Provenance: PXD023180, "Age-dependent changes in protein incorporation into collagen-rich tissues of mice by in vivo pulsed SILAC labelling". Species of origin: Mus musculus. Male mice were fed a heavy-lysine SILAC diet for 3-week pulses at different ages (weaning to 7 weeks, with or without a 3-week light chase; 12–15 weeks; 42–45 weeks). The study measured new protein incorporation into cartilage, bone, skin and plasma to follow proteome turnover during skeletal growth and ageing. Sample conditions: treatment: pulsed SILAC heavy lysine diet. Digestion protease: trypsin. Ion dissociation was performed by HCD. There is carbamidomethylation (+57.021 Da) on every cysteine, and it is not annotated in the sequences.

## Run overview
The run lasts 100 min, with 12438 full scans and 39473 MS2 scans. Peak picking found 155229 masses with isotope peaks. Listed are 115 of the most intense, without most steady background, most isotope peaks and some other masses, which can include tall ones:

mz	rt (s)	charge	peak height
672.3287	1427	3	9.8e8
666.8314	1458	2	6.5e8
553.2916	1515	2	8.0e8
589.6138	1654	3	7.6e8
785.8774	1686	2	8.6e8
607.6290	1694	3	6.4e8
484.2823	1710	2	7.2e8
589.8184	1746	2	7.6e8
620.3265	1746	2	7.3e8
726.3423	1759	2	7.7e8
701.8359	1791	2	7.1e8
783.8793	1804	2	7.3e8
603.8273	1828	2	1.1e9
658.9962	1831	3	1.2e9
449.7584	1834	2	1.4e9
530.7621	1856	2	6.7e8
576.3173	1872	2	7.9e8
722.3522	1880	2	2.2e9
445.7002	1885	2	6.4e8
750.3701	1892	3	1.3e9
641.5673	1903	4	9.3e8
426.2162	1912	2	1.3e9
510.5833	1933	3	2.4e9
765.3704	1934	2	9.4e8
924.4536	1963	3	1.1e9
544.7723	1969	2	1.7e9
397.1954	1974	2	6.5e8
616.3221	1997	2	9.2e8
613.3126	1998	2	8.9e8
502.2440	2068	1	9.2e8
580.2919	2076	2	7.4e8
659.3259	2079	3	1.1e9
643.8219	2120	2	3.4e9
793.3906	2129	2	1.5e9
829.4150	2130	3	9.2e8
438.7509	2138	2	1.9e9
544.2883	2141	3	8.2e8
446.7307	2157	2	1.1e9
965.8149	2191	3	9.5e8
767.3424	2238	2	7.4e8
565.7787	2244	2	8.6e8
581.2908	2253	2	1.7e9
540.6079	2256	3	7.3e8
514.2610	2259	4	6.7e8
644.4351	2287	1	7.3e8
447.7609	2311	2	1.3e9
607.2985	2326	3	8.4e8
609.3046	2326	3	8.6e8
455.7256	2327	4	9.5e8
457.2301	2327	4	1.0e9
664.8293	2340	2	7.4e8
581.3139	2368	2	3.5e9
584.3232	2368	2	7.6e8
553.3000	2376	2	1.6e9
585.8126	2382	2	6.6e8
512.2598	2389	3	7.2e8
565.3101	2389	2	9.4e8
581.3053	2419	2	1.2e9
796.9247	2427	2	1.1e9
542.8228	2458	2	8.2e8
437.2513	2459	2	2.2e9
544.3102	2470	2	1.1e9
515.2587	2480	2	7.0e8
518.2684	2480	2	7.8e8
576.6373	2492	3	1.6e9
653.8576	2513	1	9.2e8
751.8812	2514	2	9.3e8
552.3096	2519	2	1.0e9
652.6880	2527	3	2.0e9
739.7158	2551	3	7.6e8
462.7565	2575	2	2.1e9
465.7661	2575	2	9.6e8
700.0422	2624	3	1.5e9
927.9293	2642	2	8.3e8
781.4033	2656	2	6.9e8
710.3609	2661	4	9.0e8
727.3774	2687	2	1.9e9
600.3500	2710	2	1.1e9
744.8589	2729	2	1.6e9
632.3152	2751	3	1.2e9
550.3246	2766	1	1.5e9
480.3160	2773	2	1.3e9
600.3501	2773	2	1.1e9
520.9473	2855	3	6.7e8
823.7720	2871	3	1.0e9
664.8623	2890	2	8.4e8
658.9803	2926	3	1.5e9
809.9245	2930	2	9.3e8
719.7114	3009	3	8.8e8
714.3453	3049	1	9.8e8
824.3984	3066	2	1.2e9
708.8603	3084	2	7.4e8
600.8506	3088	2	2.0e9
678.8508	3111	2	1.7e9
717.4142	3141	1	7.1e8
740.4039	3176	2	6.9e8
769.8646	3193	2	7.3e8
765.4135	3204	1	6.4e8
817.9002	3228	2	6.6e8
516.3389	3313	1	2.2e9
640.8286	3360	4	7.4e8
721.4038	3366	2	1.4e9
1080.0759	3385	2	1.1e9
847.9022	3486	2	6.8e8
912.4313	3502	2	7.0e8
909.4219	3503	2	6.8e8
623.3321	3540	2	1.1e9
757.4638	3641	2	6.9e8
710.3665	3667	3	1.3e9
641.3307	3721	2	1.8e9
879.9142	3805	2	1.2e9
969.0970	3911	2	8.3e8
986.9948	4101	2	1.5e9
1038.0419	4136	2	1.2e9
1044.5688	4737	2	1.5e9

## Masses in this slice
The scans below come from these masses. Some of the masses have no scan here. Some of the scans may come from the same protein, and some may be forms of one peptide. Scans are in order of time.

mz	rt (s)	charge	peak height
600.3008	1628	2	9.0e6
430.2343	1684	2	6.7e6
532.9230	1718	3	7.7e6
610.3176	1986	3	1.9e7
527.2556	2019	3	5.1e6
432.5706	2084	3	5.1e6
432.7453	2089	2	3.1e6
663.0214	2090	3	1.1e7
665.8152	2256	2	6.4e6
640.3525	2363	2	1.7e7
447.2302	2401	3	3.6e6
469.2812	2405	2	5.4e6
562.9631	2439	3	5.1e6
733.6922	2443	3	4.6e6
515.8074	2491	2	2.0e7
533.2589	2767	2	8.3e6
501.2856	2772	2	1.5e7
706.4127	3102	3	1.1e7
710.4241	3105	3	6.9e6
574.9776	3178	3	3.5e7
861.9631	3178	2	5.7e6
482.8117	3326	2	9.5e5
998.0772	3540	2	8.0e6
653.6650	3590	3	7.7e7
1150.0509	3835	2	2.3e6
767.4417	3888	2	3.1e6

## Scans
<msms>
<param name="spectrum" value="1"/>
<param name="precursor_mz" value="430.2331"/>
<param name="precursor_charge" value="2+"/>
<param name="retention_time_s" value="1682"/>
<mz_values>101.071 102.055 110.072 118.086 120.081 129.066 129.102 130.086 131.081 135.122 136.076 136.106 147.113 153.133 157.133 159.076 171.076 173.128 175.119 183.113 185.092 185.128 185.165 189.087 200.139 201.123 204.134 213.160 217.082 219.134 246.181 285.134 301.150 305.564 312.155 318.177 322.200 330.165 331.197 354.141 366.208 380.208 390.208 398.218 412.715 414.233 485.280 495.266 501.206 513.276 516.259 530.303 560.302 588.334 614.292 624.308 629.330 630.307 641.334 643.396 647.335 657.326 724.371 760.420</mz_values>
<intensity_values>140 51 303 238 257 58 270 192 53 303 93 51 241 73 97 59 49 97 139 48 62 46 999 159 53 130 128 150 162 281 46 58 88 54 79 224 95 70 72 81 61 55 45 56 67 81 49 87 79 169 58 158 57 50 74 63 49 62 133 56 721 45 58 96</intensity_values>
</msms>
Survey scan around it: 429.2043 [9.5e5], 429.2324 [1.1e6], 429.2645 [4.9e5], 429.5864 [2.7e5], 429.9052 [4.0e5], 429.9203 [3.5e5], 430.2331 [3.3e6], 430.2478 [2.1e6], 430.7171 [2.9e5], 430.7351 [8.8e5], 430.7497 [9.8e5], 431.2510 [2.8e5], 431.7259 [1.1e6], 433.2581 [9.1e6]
Assignment: SEHFLVK [good]
Assignments:
147.113 y1+ +K
246.181 y2+ +V
643.396 y5+ +HFL
322.200 y5++
217.082 b2+ +SE
354.141 b3+ +H
501.206 b4+ +F
614.292 b5+ +L
129.102 y1-H2O+
130.086 y1-NH3+
189.087 a2+
398.218 HFL internal
102.055 immonium E
110.072 immonium H
120.081 immonium F

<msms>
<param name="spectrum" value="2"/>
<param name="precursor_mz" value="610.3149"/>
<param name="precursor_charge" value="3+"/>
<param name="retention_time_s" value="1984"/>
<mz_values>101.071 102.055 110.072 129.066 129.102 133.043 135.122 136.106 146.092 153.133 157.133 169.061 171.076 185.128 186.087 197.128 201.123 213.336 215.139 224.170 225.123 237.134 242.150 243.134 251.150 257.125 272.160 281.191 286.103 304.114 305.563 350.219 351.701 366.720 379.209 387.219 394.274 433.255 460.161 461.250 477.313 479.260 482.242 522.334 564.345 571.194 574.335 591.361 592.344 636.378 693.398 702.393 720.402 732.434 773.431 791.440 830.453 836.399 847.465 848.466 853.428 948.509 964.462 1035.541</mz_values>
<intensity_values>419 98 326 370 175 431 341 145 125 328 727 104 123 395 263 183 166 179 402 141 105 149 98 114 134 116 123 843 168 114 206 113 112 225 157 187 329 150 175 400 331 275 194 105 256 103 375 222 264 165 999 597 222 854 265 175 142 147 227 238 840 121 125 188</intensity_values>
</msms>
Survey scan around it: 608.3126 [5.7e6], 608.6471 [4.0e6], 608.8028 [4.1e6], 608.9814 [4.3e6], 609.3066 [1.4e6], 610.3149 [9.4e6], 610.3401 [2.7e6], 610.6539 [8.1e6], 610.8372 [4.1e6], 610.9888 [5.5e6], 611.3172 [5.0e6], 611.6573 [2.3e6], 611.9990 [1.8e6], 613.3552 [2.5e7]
Assignment: EIVHIQAGQCGNQIGAK[Label:13C(6)] [tentative] or EIVHLQAGQCGNQIGAK[Label:13C(6)] [tentative]
Leucine and isoleucine cannot be told apart here.
Assignments (best match):
153.133 y1+ +K[Label:13C(6)]
224.170 y2+ +A
281.191 y3+ +G
394.274 y4+ +I
522.334 y5+ +Q
636.378 y6+ +N
693.398 y7+ +G
853.428 y8+ +C
243.134 b2+ +EI
479.260 b4+ +VH
592.344 b5+ +I
720.402 b6+ +Q
791.440 b7+ +A
848.466 b8+ +G
135.122 y1-H2O+
136.106 y1-NH3+
836.399 y8-NH3+
964.462 y9-NH3+
225.123 b2-H2O+
461.250 b4-H2O+
574.335 b5-H2O+
702.393 b6-H2O+
351.701 b6-H2O++
773.431 b7-H2O+
387.219 b7-H2O++
830.453 b8-H2O+
102.055 a1+
215.139 a2+
129.066 AG internal
186.087 GQ internal
237.134 VH internal
242.150 IQ internal
251.150 HI internal
257.125 QAG internal
350.219 IVH internal
379.209 HIQ internal
460.161 QCGN internal
101.071 immonium Q
110.072 immonium H
133.043 immonium C(cam)

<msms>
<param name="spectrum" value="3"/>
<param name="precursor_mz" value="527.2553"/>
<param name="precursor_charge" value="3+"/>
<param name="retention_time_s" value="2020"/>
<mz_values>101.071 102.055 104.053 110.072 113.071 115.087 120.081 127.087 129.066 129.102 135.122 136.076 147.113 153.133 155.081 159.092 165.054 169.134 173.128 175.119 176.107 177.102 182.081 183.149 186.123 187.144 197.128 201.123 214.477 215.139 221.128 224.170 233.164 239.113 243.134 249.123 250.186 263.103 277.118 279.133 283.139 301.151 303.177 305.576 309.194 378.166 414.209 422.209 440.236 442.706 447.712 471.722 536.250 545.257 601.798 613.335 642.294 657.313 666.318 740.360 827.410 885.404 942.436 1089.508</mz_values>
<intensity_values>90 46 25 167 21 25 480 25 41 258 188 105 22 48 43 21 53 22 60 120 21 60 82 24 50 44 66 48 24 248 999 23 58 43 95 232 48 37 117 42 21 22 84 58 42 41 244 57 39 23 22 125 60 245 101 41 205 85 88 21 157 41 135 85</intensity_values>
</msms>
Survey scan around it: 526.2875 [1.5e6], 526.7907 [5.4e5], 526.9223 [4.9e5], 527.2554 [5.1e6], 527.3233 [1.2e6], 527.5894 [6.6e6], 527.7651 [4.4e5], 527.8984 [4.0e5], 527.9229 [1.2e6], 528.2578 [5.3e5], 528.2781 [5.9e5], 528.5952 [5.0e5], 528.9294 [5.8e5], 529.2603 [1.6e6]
Assignment: TFEIFDGKDSHQR [firm]
Assignments:
175.119 y1+ +R
303.177 y2+ +Q
440.236 y3+ +H
642.294 y5+ +DS
827.410 y7+ +GK
414.209 y7++
942.436 y8+ +D
471.722 y8++
1089.508 y9+ +F
545.257 y9++
601.798 y10++ +I
666.318 y11++ +E
249.123 b2+ +TF
378.166 b3+ +E
536.250 y9-H2O++
657.313 y11-H2O++
221.128 a2+
186.123 GK internal
215.139 EI-CO internal
243.134 EI internal
263.103 FD internal
277.118 FE internal
301.151 DGK internal
101.071 immonium Q
102.055 immonium E
110.072 immonium H
120.081 immonium F

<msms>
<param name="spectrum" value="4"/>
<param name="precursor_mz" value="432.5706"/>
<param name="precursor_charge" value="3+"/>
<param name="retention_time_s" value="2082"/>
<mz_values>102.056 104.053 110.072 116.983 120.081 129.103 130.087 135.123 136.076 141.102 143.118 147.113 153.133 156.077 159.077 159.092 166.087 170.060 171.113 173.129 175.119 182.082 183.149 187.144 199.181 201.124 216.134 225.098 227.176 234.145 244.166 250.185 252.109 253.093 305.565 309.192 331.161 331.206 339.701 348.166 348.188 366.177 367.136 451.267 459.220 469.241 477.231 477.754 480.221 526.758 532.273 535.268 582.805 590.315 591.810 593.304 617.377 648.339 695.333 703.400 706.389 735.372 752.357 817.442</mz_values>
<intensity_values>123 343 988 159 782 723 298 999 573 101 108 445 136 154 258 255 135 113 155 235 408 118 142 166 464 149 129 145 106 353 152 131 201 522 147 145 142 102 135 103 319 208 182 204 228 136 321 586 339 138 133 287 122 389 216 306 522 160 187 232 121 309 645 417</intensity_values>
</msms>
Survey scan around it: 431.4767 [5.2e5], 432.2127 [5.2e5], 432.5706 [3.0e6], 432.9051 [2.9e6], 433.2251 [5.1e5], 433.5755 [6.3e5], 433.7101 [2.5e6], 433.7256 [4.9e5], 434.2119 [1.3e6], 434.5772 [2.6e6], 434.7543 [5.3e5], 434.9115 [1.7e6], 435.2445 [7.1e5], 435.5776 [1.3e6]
Assignment: ILDHNLLENSK [firm]
Assignments:
147.113 y1+ +K
234.145 y2+ +S
348.188 y3+ +N
477.231 y4+ +E
590.315 y5+ +L
703.400 y6+ +L
817.442 y7+ +N
477.754 y8++ +H
535.268 y9++ +D
591.810 y10++ +L
227.176 b2+ +IL
593.304 b5+ +DHN
706.389 b6+ +L
129.103 y1-H2O+
130.087 y1-NH3+
216.134 y2-H2O+
331.161 y3-NH3+
166.087 y3-NH3++
459.220 y4-H2O+
469.241 y8-NH3++
526.758 y9-NH3++
582.805 y10-H2O++
199.181 a2+
366.177 LDH internal
367.136 DHN internal
480.221 LDHN internal
102.056 immonium E
110.072 immonium H

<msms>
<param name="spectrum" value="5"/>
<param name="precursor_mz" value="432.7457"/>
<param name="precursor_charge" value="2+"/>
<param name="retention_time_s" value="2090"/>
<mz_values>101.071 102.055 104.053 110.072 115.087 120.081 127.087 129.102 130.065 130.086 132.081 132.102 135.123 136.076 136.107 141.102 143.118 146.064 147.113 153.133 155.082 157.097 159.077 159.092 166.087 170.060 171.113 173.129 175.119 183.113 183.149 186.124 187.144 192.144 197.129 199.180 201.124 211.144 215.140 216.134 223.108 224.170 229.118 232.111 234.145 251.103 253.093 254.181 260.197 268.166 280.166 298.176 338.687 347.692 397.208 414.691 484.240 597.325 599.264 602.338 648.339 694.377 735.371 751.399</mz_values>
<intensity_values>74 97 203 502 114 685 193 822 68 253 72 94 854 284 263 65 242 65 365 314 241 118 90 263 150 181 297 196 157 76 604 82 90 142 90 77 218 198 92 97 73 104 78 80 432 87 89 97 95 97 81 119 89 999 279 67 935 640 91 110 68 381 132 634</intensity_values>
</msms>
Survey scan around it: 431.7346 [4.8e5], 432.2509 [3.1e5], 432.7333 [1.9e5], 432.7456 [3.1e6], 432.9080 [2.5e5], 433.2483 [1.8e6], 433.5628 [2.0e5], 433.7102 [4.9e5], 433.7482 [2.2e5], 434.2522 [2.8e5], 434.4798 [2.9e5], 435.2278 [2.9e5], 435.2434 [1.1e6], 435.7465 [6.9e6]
Assignment: LGPLSYSK [firm]
Assignments:
147.113 y1+ +K
234.145 y2+ +S
397.208 y3+ +Y
484.240 y4+ +S
597.325 y5+ +L
694.377 y6+ +P
347.692 y6++
751.399 y7+ +G
171.113 b2+ +LG
268.166 b3+ +P
129.102 y1-H2O+
130.086 y1-NH3+
216.134 y2-H2O+
338.687 y6-H2O++
143.118 a2+
127.087 GP-CO internal
155.082 GP internal
173.129 LS-CO internal
183.113 LS-H2O internal
183.149 PL-CO internal
201.124 LS internal
211.144 PL internal
223.108 SY-CO internal
251.103 SY internal
280.166 PLS-H2O internal
298.176 PLS internal
136.076 immonium Y

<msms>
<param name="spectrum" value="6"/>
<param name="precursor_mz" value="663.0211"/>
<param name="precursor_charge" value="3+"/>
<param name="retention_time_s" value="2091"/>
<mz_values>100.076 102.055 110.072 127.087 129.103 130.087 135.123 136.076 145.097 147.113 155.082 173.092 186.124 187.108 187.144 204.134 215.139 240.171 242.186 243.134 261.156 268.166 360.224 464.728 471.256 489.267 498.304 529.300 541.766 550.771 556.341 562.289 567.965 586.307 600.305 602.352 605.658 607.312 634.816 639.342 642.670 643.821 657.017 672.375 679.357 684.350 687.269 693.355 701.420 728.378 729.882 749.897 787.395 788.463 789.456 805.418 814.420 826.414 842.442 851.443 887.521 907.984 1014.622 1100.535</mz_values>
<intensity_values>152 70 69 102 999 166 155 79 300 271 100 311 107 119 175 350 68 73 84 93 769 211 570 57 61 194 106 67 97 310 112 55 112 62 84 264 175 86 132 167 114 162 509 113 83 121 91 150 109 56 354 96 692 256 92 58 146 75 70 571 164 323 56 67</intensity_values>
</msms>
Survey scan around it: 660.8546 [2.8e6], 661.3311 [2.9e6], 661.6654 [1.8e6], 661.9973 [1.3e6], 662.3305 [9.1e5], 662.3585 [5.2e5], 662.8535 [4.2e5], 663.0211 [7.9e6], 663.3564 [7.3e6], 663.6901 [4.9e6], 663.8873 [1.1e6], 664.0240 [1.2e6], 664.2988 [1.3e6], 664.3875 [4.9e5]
Assignment: ATLKDDRGQDVSVLEVGGK [firm]
Assignments:
147.113 y1+ +K
204.134 y2+ +G
261.156 y3+ +G
360.224 y4+ +V
489.267 y5+ +E
602.352 y6+ +L
701.420 y7+ +V
887.521 y9+ +VS
729.882 y14++
787.395 y15++ +D
851.443 y16++ +K
567.965 y16+++
907.984 y17++ +L
605.658 y17+++
639.342 y18+++ +T
173.092 b2+ +AT
529.300 b5+ +LKD
1100.535 b10+
550.771 b10++
600.305 b11++ +V
643.821 b12++ +S
693.355 b13++ +V
749.897 b14++ +L
814.420 b15++ +E
129.103 y1-H2O+
130.087 y1-NH3+
186.124 y2-H2O+
187.108 y2-NH3+
471.256 y5-H2O+
842.442 y16-H2O++
155.082 b2-H2O+
268.166 b3-H2O+
541.766 b10-H2O++
634.816 b12-H2O++
684.350 b13-H2O++
805.418 b15-H2O++
145.097 a2+
657.017 prec-H2O+++
187.144 TL-CO internal
215.139 TL internal
242.186 LK internal
243.134 LE internal
102.055 immonium E

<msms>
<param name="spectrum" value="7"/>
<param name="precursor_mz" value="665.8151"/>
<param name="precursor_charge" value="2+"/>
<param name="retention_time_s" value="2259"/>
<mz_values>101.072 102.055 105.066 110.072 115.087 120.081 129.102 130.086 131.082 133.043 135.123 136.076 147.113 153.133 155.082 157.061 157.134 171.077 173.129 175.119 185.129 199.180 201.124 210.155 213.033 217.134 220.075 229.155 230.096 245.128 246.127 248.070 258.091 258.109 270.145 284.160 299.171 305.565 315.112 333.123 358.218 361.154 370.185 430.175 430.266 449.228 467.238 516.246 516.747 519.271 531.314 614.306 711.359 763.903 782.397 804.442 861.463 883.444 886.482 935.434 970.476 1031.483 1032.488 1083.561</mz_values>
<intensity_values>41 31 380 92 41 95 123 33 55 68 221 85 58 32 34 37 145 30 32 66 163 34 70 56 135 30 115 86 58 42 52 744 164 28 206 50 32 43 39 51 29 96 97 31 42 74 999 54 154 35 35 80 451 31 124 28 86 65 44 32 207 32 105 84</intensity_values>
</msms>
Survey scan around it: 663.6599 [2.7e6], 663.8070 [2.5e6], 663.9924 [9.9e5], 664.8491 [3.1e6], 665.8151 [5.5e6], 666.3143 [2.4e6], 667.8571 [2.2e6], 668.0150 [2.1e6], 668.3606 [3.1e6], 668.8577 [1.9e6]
Assignment: SCISTAPFPCGK[Label:13C(6)] [firm]
Assignments:
153.133 y1+ +K[Label:13C(6)]
210.155 y2+ +G
370.185 y3+ +C
467.238 y4+ +P
614.306 y5+ +F
711.359 y6+ +P
782.397 y7+ +A
883.444 y8+ +T
970.476 y9+ +S
1083.561 y10+ +I
248.070 b2+ +SC
361.154 b3+ +I
135.123 y1-H2O+
449.228 y4-H2O+
430.175 b4-H2O+
220.075 a2+
173.129 IS-CO internal
201.124 IS internal
217.134 PF-CO internal
230.096 PC-CO internal
245.128 PF internal
258.091 PC internal
270.145 TAP internal
315.112 PCG internal
120.081 immonium F
133.043 immonium C(cam)

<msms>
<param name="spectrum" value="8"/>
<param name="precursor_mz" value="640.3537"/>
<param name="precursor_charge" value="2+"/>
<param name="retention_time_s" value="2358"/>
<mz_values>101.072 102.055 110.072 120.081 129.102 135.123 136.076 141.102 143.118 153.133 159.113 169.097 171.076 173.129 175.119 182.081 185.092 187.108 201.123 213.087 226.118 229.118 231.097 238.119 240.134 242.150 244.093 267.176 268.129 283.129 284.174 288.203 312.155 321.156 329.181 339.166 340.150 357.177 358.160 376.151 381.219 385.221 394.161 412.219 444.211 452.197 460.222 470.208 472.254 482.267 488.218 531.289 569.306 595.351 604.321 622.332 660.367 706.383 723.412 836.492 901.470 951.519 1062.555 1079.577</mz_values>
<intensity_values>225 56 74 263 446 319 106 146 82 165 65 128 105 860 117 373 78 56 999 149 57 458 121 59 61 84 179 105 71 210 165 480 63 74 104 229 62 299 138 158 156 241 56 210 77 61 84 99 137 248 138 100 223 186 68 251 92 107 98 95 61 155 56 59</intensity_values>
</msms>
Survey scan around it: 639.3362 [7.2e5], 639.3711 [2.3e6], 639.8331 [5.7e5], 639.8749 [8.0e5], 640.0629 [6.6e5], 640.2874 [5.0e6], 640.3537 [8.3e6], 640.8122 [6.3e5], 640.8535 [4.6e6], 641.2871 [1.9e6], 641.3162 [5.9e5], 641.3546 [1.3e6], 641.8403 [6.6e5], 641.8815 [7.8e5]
Assignment: SLQDLQLTNNK[Label:13C(6)] [firm]
Assignments:
153.133 y1+ +K[Label:13C(6)]
267.176 y2+ +N
381.219 y3+ +N
482.267 y4+ +T
595.351 y5+ +L
723.412 y6+ +Q
836.492 y7+ +L
951.519 y8+ +D
1079.577 y9+ +Q
201.123 b2+ +SL
329.181 b3+ +Q
444.211 b4+ +D
135.123 y1-H2O+
706.383 y6-NH3+
1062.555 y9-NH3+
531.289 y9-H2O++
312.155 b3-NH3+
173.129 a2+
357.177 LQD internal
101.072 immonium Q

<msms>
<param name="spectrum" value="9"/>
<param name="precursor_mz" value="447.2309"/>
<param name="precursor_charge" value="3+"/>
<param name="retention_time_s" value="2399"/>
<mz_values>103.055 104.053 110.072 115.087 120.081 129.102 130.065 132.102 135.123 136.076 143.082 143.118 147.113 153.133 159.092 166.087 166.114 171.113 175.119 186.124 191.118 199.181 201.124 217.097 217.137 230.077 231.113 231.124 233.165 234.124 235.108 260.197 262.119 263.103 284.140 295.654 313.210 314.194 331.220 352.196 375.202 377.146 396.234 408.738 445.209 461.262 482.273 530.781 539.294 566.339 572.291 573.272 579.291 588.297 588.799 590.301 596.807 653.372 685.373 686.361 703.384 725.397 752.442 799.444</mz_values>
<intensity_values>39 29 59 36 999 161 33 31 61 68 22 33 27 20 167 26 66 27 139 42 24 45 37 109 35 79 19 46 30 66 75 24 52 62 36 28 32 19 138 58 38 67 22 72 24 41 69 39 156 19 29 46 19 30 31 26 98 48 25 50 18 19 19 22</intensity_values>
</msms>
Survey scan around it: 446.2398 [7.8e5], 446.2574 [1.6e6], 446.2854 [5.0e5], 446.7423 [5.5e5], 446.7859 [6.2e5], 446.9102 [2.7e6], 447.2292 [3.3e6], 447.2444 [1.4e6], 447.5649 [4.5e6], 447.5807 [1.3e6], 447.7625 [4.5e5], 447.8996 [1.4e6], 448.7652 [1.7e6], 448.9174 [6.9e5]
Assignment: FDNFIISGDRR [firm]
Assignments:
175.119 y1+ +R
331.220 y2+ +R
166.114 y2++
590.301 y5+ +SGD
295.654 y5++
703.384 y6+ +I
352.196 y6++
408.738 y7++ +I
482.273 y8++ +F
539.294 y9++ +N
596.807 y10++ +D
263.103 b2+ +FD
377.146 b3+ +N
313.210 y2-H2O+
314.194 y2-NH3+
572.291 y5-H2O+
573.272 y5-NH3+
685.373 y6-H2O+
686.361 y6-NH3+
799.444 y7-NH3+
530.781 y9-NH3++
588.297 y10-NH3++
235.108 a2+
201.124 IS internal
230.077 DN internal
234.124 NF-CO internal
262.119 NF internal
375.202 NFI internal
120.081 immonium F
588.799 y10-NH3++ isotope

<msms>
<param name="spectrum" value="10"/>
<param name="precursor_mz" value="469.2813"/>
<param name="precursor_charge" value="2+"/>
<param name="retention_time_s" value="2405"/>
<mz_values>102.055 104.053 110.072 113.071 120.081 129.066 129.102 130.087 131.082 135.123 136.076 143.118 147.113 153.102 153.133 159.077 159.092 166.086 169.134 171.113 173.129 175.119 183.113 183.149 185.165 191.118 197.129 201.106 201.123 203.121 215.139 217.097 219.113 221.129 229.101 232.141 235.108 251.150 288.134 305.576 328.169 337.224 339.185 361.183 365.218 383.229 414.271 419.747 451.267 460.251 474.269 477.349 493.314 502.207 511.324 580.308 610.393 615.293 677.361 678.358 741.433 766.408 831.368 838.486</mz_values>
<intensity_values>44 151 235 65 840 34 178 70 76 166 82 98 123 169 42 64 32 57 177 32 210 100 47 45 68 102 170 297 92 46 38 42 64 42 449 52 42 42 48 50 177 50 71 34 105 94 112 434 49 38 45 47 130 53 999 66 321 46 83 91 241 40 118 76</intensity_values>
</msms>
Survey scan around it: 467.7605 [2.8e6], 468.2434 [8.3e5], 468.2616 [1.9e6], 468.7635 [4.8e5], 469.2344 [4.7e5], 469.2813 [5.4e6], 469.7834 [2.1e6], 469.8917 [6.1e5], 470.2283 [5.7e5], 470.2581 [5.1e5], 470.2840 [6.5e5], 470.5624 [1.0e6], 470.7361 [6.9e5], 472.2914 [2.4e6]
Assignment: VPMVPPGIK [firm]
Assignments:
147.113 y1+ +K
414.271 y4+ +PGI
511.324 y5+ +P
610.393 y6+ +V
741.433 y7+ +M
838.486 y8+ +P
419.747 y8++
197.129 b2+ +VP
328.169 b3+ +M
129.102 y1-H2O+
130.087 y1-NH3+
169.134 a2+
365.218 PPGI internal
104.053 immonium M

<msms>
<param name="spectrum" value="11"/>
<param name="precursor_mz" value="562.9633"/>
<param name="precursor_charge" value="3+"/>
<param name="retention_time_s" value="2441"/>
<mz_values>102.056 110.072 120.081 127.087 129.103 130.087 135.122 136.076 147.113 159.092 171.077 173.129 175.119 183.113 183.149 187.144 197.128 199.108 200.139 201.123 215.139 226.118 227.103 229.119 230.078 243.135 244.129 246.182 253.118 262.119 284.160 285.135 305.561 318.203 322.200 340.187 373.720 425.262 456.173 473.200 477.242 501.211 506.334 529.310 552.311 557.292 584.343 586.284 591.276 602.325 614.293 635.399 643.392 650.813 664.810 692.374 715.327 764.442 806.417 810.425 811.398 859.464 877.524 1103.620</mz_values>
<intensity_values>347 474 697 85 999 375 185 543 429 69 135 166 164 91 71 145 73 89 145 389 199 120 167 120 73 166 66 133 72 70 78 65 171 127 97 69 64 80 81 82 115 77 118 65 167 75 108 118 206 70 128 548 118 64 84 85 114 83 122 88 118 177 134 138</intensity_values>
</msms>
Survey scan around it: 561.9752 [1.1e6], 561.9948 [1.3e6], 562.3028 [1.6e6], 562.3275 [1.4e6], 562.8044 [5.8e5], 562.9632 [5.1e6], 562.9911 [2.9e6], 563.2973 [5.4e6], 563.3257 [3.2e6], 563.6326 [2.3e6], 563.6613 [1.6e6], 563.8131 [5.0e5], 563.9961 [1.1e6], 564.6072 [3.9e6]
Relative to scan 1, the neutral mass is about 827.42 Da heavier. Shared peaks include that scan's y1+, y2+, y5+ and y5++.
Assignment: NDKDIELSEHFLVK [firm]
Assignments:
147.113 y1+ +K
246.182 y2+ +V
506.334 y4+ +FL
643.392 y5+ +H
322.200 y5++
859.464 y7+ +SE
230.078 b2+ +ND
473.200 b4+ +KD
586.284 b5+ +I
715.327 b6+ +E
591.276 b10++
664.810 b11++ +F
129.103 y1-H2O+
130.087 y1-NH3+
171.077 b3-NH3++
456.173 b4-NH3+
285.135 b5-NH3++
557.292 prec-NH3+++
501.211 SEHF internal
102.056 immonium E
110.072 immonium H
120.081 immonium F

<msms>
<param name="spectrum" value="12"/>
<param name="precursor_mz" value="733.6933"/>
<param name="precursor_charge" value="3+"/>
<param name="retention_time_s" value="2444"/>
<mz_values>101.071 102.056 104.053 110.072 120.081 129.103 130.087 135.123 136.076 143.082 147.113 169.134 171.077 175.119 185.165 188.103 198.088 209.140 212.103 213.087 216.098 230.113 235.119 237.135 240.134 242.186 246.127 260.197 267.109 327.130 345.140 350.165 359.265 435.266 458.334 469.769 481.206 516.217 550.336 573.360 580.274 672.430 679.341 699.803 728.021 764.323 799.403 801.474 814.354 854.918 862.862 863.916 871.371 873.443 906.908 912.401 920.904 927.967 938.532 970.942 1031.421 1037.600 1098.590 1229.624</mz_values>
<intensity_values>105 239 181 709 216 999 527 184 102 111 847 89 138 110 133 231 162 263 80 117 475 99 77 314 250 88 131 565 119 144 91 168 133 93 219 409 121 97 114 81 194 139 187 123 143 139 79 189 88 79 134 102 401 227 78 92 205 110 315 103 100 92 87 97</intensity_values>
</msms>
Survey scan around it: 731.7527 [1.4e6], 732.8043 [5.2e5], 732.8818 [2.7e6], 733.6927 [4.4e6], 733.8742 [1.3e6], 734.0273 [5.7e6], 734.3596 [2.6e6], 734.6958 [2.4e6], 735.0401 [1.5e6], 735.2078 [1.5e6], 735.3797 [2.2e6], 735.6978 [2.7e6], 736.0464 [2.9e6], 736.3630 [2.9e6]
Assignment: NTEKEEGNEMVHEVDVVIK [firm]
Assignments:
147.113 y1+ +K
260.197 y2+ +I
359.265 y3+ +V
458.334 y4+ +V
573.360 y5+ +D
672.430 y6+ +V
801.474 y7+ +E
938.532 y8+ +H
469.769 y8++
1037.600 y9+ +V
799.403 y14++
863.916 y15++ +E
927.967 y16++ +K
216.098 b2+ +NT
345.140 b3+ +E
1031.421 b9+
516.217 b9++
699.803 b12++ +MVH
764.323 b13++ +E
871.371 b15++ +VD
920.904 b16++ +V
129.103 y1-H2O+
130.087 y1-NH3+
242.186 y2-H2O+
854.918 y15-H2O++
198.088 b2-H2O+
327.130 b3-H2O+
862.862 b15-NH3++
188.103 a2+
728.021 prec-NH3+++
209.140 VH-CO internal
237.135 VH internal
267.109 HE internal
481.206 HEVD internal
102.056 immonium E
104.053 immonium M
110.072 immonium H

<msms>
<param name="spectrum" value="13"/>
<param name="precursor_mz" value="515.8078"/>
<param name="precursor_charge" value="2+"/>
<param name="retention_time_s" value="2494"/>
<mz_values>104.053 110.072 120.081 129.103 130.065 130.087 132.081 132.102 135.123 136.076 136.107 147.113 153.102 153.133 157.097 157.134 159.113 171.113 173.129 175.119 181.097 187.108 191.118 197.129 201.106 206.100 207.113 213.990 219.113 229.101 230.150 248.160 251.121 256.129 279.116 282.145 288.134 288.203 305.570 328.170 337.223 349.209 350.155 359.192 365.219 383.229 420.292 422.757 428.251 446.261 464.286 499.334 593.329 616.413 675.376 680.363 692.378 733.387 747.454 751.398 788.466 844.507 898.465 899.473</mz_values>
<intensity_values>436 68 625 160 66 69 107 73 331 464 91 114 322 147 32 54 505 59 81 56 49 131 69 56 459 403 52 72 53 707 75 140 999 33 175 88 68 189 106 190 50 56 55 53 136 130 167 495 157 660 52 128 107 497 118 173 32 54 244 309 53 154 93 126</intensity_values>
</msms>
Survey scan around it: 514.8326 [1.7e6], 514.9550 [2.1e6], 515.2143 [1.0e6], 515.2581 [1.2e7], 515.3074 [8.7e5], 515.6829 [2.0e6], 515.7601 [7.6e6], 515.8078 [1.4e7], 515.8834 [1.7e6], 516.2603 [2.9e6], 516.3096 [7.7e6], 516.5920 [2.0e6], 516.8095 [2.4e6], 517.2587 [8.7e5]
Assignment: SVPMVPPGIK[Label:13C(6)] [firm]
Assignments:
153.133 y1+ +K[Label:13C(6)]
420.292 y4+ +PGI
616.413 y6+ +VP
747.454 y7+ +M
844.507 y8+ +P
422.757 y8++
187.108 b2+ +SV
135.123 y1-H2O+
136.107 y1-NH3+
159.113 a2+
328.170 VPM internal
365.219 PPGI internal
104.053 immonium M

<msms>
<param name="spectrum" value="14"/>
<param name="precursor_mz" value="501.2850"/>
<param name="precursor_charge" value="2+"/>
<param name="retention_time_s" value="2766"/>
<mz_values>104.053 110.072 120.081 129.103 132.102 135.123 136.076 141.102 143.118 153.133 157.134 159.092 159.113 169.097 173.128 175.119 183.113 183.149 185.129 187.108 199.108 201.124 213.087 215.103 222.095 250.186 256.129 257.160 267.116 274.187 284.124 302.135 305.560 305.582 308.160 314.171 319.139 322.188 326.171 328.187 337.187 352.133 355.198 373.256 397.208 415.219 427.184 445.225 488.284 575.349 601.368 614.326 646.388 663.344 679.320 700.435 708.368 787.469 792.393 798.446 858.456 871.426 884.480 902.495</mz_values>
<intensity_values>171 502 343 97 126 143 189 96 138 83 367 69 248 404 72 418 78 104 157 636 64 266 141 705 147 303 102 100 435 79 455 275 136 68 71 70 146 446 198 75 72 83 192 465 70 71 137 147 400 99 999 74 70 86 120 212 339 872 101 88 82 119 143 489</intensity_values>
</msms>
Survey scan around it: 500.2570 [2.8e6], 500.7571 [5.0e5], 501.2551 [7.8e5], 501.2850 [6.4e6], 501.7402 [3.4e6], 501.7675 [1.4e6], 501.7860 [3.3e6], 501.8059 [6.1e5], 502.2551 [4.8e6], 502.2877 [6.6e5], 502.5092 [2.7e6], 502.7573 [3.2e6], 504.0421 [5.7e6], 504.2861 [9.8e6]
Assignment: VDSVLDVVR [firm]
Assignments:
175.119 y1+ +R
274.187 y2+ +V
373.256 y3+ +V
488.284 y4+ +D
601.368 y5+ +L
700.435 y6+ +V
787.469 y7+ +S
902.495 y8+ +D
215.103 b2+ +VD
302.135 b3+ +S
257.160 y2-NH3+
884.480 y8-H2O+
284.124 b3-H2O+
187.108 a2+
314.171 DVV internal
328.187 VLD internal
415.219 DSVL internal

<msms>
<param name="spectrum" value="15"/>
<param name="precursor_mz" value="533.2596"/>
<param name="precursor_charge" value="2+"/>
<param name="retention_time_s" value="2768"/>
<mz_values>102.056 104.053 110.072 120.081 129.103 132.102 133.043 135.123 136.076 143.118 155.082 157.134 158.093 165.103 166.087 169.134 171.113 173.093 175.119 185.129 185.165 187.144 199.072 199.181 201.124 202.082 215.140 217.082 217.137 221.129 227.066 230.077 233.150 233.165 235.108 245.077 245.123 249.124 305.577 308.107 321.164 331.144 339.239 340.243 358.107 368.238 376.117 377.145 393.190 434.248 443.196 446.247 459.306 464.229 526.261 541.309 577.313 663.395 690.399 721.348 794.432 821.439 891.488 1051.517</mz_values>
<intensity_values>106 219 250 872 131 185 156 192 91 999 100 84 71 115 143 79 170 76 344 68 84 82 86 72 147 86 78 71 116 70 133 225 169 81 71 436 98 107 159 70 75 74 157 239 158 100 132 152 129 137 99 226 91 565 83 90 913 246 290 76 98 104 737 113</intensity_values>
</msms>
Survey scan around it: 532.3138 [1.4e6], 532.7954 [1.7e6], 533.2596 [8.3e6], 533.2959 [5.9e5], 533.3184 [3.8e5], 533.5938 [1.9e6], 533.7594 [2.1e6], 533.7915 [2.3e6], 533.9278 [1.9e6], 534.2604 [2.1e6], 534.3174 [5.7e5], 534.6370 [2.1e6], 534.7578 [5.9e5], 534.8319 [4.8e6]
Assignment: EDMILAMSR [firm]
Assignments:
175.119 y1+ +R
393.190 y3+ +MS
464.229 y4+ +A
577.313 y5+ +L
690.399 y6+ +I
821.439 y7+ +M
245.077 b2+ +ED
376.117 b3+ +M
158.093 y1-NH3+
245.123 y2-NH3+
227.066 b2-H2O+
358.107 b3-H2O+
102.056 a1+
217.082 a2+
104.053 immonium M

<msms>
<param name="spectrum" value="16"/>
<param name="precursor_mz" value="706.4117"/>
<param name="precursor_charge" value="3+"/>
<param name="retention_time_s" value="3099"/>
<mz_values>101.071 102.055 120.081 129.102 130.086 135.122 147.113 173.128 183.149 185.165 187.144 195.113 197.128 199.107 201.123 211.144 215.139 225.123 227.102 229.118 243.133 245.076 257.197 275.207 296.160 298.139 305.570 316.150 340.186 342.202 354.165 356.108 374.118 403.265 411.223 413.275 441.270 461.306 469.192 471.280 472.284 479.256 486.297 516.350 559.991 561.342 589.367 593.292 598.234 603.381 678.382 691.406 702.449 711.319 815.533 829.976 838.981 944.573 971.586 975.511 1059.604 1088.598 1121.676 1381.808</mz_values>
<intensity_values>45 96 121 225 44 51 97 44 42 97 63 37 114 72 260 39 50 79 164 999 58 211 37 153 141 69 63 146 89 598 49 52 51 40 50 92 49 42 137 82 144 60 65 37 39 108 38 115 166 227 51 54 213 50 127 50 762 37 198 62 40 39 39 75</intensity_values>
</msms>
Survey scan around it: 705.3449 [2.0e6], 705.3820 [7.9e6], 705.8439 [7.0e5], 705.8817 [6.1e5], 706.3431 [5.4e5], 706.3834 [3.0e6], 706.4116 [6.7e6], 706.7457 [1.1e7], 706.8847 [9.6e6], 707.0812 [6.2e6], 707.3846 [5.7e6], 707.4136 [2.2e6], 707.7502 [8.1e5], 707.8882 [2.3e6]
Assignment: VELVPPTPAEIPTAIQSVKK [firm]
Assignments:
147.113 y1+ +K
275.207 y2+ +K
461.306 y4+ +SV
589.367 y5+ +Q
702.449 y6+ +I
971.586 y9+ +PTA
486.297 y9++
1381.808 y13+
691.406 y13++
838.981 y16++ +PPT
229.118 b2+ +VE
342.202 b3+ +L
441.270 b4+ +V
129.102 y1-H2O+
130.086 y1-NH3+
257.197 y2-H2O+
829.976 y16-H2O++
201.123 a2+
413.275 a4+
183.149 IP-CO internal
195.113 PP internal
197.128 VP internal
199.107 PT internal
211.144 IP internal
215.139 EL-CO internal
225.123 EL-H2O internal
243.133 EL internal
296.160 PPT internal
298.139 PAE internal
340.186 EIP internal
411.223 PAEI internal
593.292 PPTPAE internal
101.071 immonium Q
102.055 immonium E

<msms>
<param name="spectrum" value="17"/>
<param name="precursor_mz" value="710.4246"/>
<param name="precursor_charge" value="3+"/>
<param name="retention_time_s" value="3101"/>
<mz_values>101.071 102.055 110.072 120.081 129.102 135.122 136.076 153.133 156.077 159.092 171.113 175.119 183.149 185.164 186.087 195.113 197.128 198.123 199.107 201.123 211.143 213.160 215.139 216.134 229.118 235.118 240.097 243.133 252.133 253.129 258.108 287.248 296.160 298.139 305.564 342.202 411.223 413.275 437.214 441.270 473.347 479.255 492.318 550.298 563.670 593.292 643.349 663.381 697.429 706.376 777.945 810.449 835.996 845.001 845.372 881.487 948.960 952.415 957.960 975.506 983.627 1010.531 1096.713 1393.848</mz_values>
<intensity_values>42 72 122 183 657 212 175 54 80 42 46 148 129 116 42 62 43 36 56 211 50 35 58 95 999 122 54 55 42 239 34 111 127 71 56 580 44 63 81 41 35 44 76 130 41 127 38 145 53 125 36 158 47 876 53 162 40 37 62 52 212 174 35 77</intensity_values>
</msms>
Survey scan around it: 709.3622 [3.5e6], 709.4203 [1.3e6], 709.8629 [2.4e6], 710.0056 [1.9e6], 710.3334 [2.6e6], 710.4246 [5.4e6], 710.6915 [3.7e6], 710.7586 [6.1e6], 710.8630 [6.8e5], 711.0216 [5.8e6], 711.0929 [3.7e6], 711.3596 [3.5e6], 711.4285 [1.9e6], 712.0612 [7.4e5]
Compared with scan 16, this peptide measures about 12.04 Da heavier. The peaks in common include scan 16's b2+, b3+ and b4+. Shifted by that mass, divided by the ion's charge: that scan's y2+ to 287.248, y4+ to 473.347, y9+ to 983.627, y9++ to 492.318, y13+ to 1393.848.
Assignment: VELVPPTPAEIPTAIQSVK[Label:13C(6)]K[Label:13C(6)] [good]
Assignments:
153.133 y1+ +K[Label:13C(6)]
287.248 y2+ +K[Label:13C(6)]
473.347 y4+ +SV
983.627 y9+
492.318 y9++
1096.713 y10+ +I
1393.848 y13+ +PAE
697.429 y13++
845.001 y16++ +PPT
229.118 b2+ +VE
342.202 b3+ +L
441.270 b4+ +V
135.122 y1-H2O+
835.996 y16-H2O++
201.123 a2+
413.275 a4+
171.113 PT-CO internal
183.149 IP-CO internal
185.164 LV-CO internal
195.113 PP internal
197.128 VP internal
199.107 PT internal
211.143 IP internal
213.160 LV internal
215.139 EL-CO internal
243.133 EL internal
296.160 PPT internal
298.139 PAE internal
411.223 PAEI internal
593.292 PPTPAE internal
101.071 immonium Q
102.055 immonium E

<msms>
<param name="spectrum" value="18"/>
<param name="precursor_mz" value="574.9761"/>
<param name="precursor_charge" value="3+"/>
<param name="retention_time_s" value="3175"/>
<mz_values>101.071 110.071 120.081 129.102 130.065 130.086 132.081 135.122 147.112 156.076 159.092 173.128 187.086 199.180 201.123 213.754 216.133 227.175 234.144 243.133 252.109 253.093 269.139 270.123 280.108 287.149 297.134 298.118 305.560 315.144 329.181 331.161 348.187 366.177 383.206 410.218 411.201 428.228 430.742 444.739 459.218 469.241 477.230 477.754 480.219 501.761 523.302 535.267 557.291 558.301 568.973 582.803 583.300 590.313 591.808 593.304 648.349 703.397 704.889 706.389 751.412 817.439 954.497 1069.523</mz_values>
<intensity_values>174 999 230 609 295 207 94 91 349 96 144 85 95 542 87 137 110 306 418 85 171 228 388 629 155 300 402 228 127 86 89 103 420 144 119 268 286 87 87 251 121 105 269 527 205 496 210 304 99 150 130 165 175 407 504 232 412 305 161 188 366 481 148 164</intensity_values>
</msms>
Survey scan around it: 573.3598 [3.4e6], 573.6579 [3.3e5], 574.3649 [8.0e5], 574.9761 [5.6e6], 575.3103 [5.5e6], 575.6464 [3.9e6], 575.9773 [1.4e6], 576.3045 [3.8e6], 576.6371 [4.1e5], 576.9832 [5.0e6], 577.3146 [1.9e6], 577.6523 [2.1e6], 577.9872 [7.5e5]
Relative to scan 4, the neutral mass is about 427.22 Da heavier. The peaks in common include that scan's y3+, y4+, y5+, y6+, y7+, y8++, y9++ and y10++.
Assignment: QWLILDHNLLENSK [firm]
Assignments:
147.112 y1+ +K
234.144 y2+ +S
348.187 y3+ +N
477.230 y4+ +E
590.313 y5+ +L
703.397 y6+ +L
817.439 y7+ +N
954.497 y8+ +H
477.754 y8++
1069.523 y9+ +D
535.267 y9++
591.808 y10++ +L
648.349 y11++ +I
704.889 y12++ +L
315.144 b2+ +QW
428.228 b3+ +L
129.102 y1-H2O+
130.086 y1-NH3+
216.133 y2-H2O+
331.161 y3-NH3+
459.218 y4-H2O+
469.241 y8-NH3++
582.803 y10-H2O++
583.300 y10-NH3++
297.134 b2-H2O+
298.118 b2-NH3+
410.218 b3-H2O+
411.201 b3-NH3+
523.302 b4-H2O+
751.412 b6-H2O+
444.739 b7-H2O++
501.761 b8-H2O++
558.301 b9-H2O++
101.071 a1+
287.149 a2+
568.973 prec-H2O+++
199.180 LI-CO internal
227.175 LI internal
243.133 LE internal
252.109 HN internal
253.093 DH internal
366.177 LDH internal
480.219 LDHN internal
110.071 immonium H
159.092 immonium W

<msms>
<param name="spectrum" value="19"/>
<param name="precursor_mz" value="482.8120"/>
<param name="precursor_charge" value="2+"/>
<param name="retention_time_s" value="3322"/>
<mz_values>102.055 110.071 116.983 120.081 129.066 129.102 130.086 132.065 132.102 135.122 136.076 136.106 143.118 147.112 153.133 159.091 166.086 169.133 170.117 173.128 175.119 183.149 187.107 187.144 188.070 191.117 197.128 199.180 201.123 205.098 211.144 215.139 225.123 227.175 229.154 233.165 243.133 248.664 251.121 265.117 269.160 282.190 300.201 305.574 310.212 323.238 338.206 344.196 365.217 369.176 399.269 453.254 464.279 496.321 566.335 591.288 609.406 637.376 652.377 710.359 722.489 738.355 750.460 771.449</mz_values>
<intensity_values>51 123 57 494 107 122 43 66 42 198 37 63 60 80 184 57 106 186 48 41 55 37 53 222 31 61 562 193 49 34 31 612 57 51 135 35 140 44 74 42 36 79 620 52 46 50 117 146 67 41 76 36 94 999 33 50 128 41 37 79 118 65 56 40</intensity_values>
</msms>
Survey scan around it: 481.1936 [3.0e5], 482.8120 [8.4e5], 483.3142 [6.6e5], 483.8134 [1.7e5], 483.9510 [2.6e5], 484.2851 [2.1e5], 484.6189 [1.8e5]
Assignment: EILIPVFK[Label:13C(6)] [firm]
Assignments:
153.133 y1+ +K[Label:13C(6)]
300.201 y2+ +F
399.269 y3+ +V
496.321 y4+ +P
248.664 y4++
609.406 y5+ +I
722.489 y6+ +L
243.133 b2+ +EI
135.122 y1-H2O+
136.106 y1-NH3+
282.190 y2-H2O+
225.123 b2-H2O+
338.206 b3-H2O+
102.055 a1+
215.139 a2+
169.133 PV-CO internal
183.149 IP-CO internal
197.128 PV internal
199.180 IL-CO internal
211.144 IP internal
227.175 IL internal
310.212 IPV internal
344.196 PVF internal
120.081 immonium F

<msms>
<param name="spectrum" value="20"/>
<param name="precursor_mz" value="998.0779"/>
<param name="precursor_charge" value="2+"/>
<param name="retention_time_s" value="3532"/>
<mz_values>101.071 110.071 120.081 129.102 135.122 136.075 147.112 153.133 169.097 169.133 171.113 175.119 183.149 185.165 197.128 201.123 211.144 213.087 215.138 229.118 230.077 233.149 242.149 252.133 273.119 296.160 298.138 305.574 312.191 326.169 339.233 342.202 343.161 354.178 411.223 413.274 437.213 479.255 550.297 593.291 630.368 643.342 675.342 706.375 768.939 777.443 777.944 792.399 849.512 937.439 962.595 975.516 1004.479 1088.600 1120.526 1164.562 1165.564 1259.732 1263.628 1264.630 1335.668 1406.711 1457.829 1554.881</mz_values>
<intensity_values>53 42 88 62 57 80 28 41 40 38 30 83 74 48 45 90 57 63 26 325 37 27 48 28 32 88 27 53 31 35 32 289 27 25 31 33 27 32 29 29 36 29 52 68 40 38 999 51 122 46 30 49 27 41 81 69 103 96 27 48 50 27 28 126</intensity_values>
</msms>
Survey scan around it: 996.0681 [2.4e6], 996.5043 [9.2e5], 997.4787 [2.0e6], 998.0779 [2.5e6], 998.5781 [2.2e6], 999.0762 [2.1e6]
Compared with scan 17, the neutral mass is about 134.11 Da lighter. Shared peaks include scan 17's b2+, b3+ and y1+. Moved by the same mass, divided by the ion's charge: that scan's y4+ to 339.233 (y3+ here), y9+ to 849.512 (y8+ here), y10+ to 962.595 (y9+ here), y13+ to 1259.732 (y12+ here), y13++ to 630.368 (y12++ here).
Assignment: VELVPPTPAEIPTAIQSVK[Label:13C(6)] [firm]
Assignments:
153.133 y1+ +K[Label:13C(6)]
339.233 y3+ +SV
849.512 y8+
962.595 y9+ +I
1259.732 y12+ +PAE
630.368 y12++
1457.829 y14+ +PT
1554.881 y15+ +P
777.944 y15++
229.118 b2+ +VE
342.202 b3+ +L
135.122 y1-H2O+
768.939 y15-H2O++
201.123 a2+
169.097 PA internal
169.133 VP-CO internal
183.149 IP-CO internal
197.128 VP internal
211.144 IP internal
242.149 IQ internal
296.160 PPT internal
298.138 PAE internal
312.191 IPT internal
411.223 PAEI internal
593.291 PPTPAE internal
101.071 immonium Q

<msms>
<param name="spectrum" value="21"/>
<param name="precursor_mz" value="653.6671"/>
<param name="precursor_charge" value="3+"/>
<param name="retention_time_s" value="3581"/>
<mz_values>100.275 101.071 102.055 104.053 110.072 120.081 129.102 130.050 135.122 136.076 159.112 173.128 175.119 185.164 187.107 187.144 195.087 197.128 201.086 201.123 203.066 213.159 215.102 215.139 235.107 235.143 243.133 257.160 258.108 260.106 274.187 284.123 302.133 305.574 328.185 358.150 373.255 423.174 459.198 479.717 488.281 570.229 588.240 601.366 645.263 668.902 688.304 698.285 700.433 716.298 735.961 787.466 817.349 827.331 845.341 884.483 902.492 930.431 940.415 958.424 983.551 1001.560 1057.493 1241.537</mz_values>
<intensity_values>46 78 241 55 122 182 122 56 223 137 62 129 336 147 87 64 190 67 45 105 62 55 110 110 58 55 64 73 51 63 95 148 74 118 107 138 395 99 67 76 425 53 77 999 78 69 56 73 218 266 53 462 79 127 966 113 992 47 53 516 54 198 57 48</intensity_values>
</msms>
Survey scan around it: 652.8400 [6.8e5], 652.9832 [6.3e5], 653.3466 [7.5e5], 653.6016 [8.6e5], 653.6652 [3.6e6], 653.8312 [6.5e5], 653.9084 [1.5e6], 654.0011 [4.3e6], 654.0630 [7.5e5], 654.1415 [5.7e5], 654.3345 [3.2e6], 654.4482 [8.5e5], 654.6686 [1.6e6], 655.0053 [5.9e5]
Compared with scan 14, the neutral mass is about 957.42 Da heavier. The peaks in common include scan 14's y1+, y2+, y3+, y4+, y5+, y6+, y7+ and y8+.
Assignment: GHYTEGAELVDSVLDVVR [firm]
Assignments:
175.119 y1+ +R
274.187 y2+ +V
373.255 y3+ +V
488.281 y4+ +D
601.366 y5+ +L
700.433 y6+ +V
787.466 y7+ +S
902.492 y8+ +D
1001.560 y9+ +V
195.087 b2+ +GH
358.150 b3+ +Y
459.198 b4+ +T
588.240 b5+ +E
645.263 b6+ +G
716.298 b7+ +A
845.341 b8+ +E
423.174 b8++
958.424 b9+ +L
479.717 b9++
1057.493 b10+ +V
257.160 y2-NH3+
884.483 y8-H2O+
983.551 y9-H2O+
570.229 b5-H2O+
698.285 b7-H2O+
827.331 b8-H2O+
940.415 b9-H2O+
1241.537 b12-H2O+
688.304 a7+
817.349 a8+
930.431 a9+
159.112 SV-CO internal
185.164 LV-CO internal
187.107 SV internal
201.086 AE internal
203.066 DS internal
213.159 LV internal
215.102 VD internal
215.139 EL-CO internal
243.133 EL internal
258.108 EGA internal
284.123 VDS-H2O internal
302.133 VDS internal
328.185 LVD internal
102.055 immonium E
110.072 immonium H
136.076 immonium Y

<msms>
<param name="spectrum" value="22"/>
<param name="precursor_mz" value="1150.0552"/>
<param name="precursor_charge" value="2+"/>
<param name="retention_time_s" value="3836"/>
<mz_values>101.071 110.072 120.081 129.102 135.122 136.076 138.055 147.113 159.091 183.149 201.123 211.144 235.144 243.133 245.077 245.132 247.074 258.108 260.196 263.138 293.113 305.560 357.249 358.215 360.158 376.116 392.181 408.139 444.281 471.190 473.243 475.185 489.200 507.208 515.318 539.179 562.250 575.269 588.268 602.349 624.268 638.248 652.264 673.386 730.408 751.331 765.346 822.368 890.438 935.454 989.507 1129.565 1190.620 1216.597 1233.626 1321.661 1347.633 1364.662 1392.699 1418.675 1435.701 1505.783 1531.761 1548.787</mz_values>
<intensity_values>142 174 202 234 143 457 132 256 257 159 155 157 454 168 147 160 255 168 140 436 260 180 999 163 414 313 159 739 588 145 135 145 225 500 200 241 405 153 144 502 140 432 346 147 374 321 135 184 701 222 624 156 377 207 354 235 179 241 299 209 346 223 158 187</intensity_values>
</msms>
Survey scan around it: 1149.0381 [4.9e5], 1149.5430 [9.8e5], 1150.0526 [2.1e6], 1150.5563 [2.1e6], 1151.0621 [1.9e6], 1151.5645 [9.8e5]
Assignment: VYEDMILAMSR[Deamidated]VCGASASPLK [good]
Assignments:
147.113 y1+ +K
260.196 y2+ +L
357.249 y3+ +P
444.281 y4+ +S
515.318 y5+ +A
602.349 y6+ +S
673.386 y7+ +A
730.408 y8+ +G
890.438 y9+ +C
989.507 y10+ +V
1233.626 y12+ +SR[Deamidated]
1364.662 y13+ +M
1435.701 y14+ +A
1548.787 y15+ +L
263.138 b2+ +VY
392.181 b3+ +E
507.208 b4+ +D
638.248 b5+ +M
751.331 b6+ +I
935.454 b8+ +LA
129.102 y1-H2O+
1129.565 y11-NH3+
1216.597 y12-NH3+
1347.633 y13-NH3+
1418.675 y14-NH3+
1531.761 y15-NH3+
489.200 b4-H2O+
235.144 a2+
183.149 PL-CO internal
211.144 PL internal
245.077 ED internal
245.132 MI internal
247.074 DM internal
293.113 YE internal
358.215 MIL internal
360.158 DMI internal
376.116 EDM internal
408.139 YED internal
473.243 DMIL internal
539.179 YEDM internal
136.076 immonium Y

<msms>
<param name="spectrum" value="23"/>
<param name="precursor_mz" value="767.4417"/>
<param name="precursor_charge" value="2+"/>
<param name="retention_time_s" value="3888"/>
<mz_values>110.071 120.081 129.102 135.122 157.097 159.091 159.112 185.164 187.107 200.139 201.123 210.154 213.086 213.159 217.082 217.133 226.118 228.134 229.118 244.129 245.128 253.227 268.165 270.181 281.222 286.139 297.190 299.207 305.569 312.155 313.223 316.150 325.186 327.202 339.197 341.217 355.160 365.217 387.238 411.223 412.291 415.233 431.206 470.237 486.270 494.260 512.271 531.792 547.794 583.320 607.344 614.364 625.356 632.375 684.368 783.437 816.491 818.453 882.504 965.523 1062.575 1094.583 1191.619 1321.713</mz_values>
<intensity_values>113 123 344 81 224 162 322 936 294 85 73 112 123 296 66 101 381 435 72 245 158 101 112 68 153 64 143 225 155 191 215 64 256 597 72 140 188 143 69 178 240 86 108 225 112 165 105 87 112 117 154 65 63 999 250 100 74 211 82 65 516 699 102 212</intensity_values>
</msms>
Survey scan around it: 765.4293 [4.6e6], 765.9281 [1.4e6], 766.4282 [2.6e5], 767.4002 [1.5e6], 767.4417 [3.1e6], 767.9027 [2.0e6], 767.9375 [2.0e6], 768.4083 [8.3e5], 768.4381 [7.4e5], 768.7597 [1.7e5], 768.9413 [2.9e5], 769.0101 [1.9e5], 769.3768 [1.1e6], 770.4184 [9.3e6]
Assignment: VIGGLPDVVTIMEGK[Label:13C(6)] [good]
Assignments:
210.154 y2+ +GK[Label:13C(6)]
339.197 y3+ +E
470.237 y4+ +M
583.320 y5+ +I
684.368 y6+ +T
783.437 y7+ +V
882.504 y8+ +V
1094.583 y10+ +PD
547.794 y10++
1321.713 y13+ +GGL
213.159 b2+ +VI
270.181 b3+ +G
327.202 b4+ +G
135.122 y1-H2O+
185.164 a2+
299.207 a4+
228.134 IGG internal
268.165 GLP internal
312.155 PDV internal
325.186 GGLP internal
341.217 IGGL internal
411.223 PDVV internal
512.271 PDVVT internal
625.356 PDVVTI internal

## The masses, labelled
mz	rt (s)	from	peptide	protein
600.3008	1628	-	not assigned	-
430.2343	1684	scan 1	SEHFLVK	Myom2
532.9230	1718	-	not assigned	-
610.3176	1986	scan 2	EIVHIQAGQCGNQIGAK[Label:13C(6)] (I or L uncertain)	Tubb4b (or a close relative)
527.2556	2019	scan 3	TFEIFDGKDSHQR	Myom2
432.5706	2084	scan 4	ILDHNLLENSK	Lum
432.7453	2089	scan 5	LGPLSYSK	Lum
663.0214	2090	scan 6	ATLKDDRGQDVSVLEVGGK	Myom2
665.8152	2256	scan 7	SCISTAPFPCGK[Label:13C(6)]	F10
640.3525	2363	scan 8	SLQDLQLTNNK[Label:13C(6)]	Lum
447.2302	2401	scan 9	FDNFIISGDRR	Canx
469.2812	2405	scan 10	VPMVPPGIK	Lum
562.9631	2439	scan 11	NDKDIELSEHFLVK	Myom2
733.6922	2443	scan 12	NTEKEEGNEMVHEVDVVIK	F10
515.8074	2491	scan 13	SVPMVPPGIK[Label:13C(6)]	Lum
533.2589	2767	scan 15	EDMILAMSR	Myom2
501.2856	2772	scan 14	VDSVLDVVR	Tubb4b (or a close relative)
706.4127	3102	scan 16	VELVPPTPAEIPTAIQSVKK	Atp5mg
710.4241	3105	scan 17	VELVPPTPAEIPTAIQSVK[Label:13C(6)]K[Label:13C(6)]	Atp5mg
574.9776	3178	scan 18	QWLILDHNLLENSK	Lum
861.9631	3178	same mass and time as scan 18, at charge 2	QWLILDHNLLENSK	Lum
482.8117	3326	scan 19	EILIPVFK[Label:13C(6)]	Acly
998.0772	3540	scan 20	VELVPPTPAEIPTAIQSVK[Label:13C(6)]	Atp5mg
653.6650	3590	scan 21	GHYTEGAELVDSVLDVVR	Tubb4b (or a close relative)
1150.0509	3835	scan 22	VYEDMILAMSR[Deamidated]VCGASASPLK	Myom2
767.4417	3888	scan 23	VIGGLPDVVTIMEGK[Label:13C(6)]	Myom2

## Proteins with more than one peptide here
- Scans 1, 3, 6, 11, 15, 22 and 23: 7 peptides of Myomesin 2 (Myom2, Q14BI5). These scans cover residues 1200-1239, 1302-1314, 1346-1360 and 1381-1394 of its 1463 residues.
- Scans 2, 14 and 21: 3 peptides of Tubulin beta-4B chain (Tubb4b, P68372). These scans cover residues 3-19 and 104-121 of its 445 residues. Each could also come from a close relative.
- Scans 4, 5, 8, 10, 13 and 18: 6 peptides of Lumican (Lum, P51885). These scans cover residues 60-69, 93-106, 138-148 and 298-305 of its 338 residues.
- Scans 7 and 12: 2 peptides of Coagulation factor X (F10, O88947). These scans cover residues 163-174 and 289-307 of its 481 residues.
- Scans 16, 17 and 20: 2 peptides of ATP synthase F(0) complex subunit g, mitochondrial (Atp5mg, Q9CPQ8). These scans cover residues 36-55 of its 103 residues.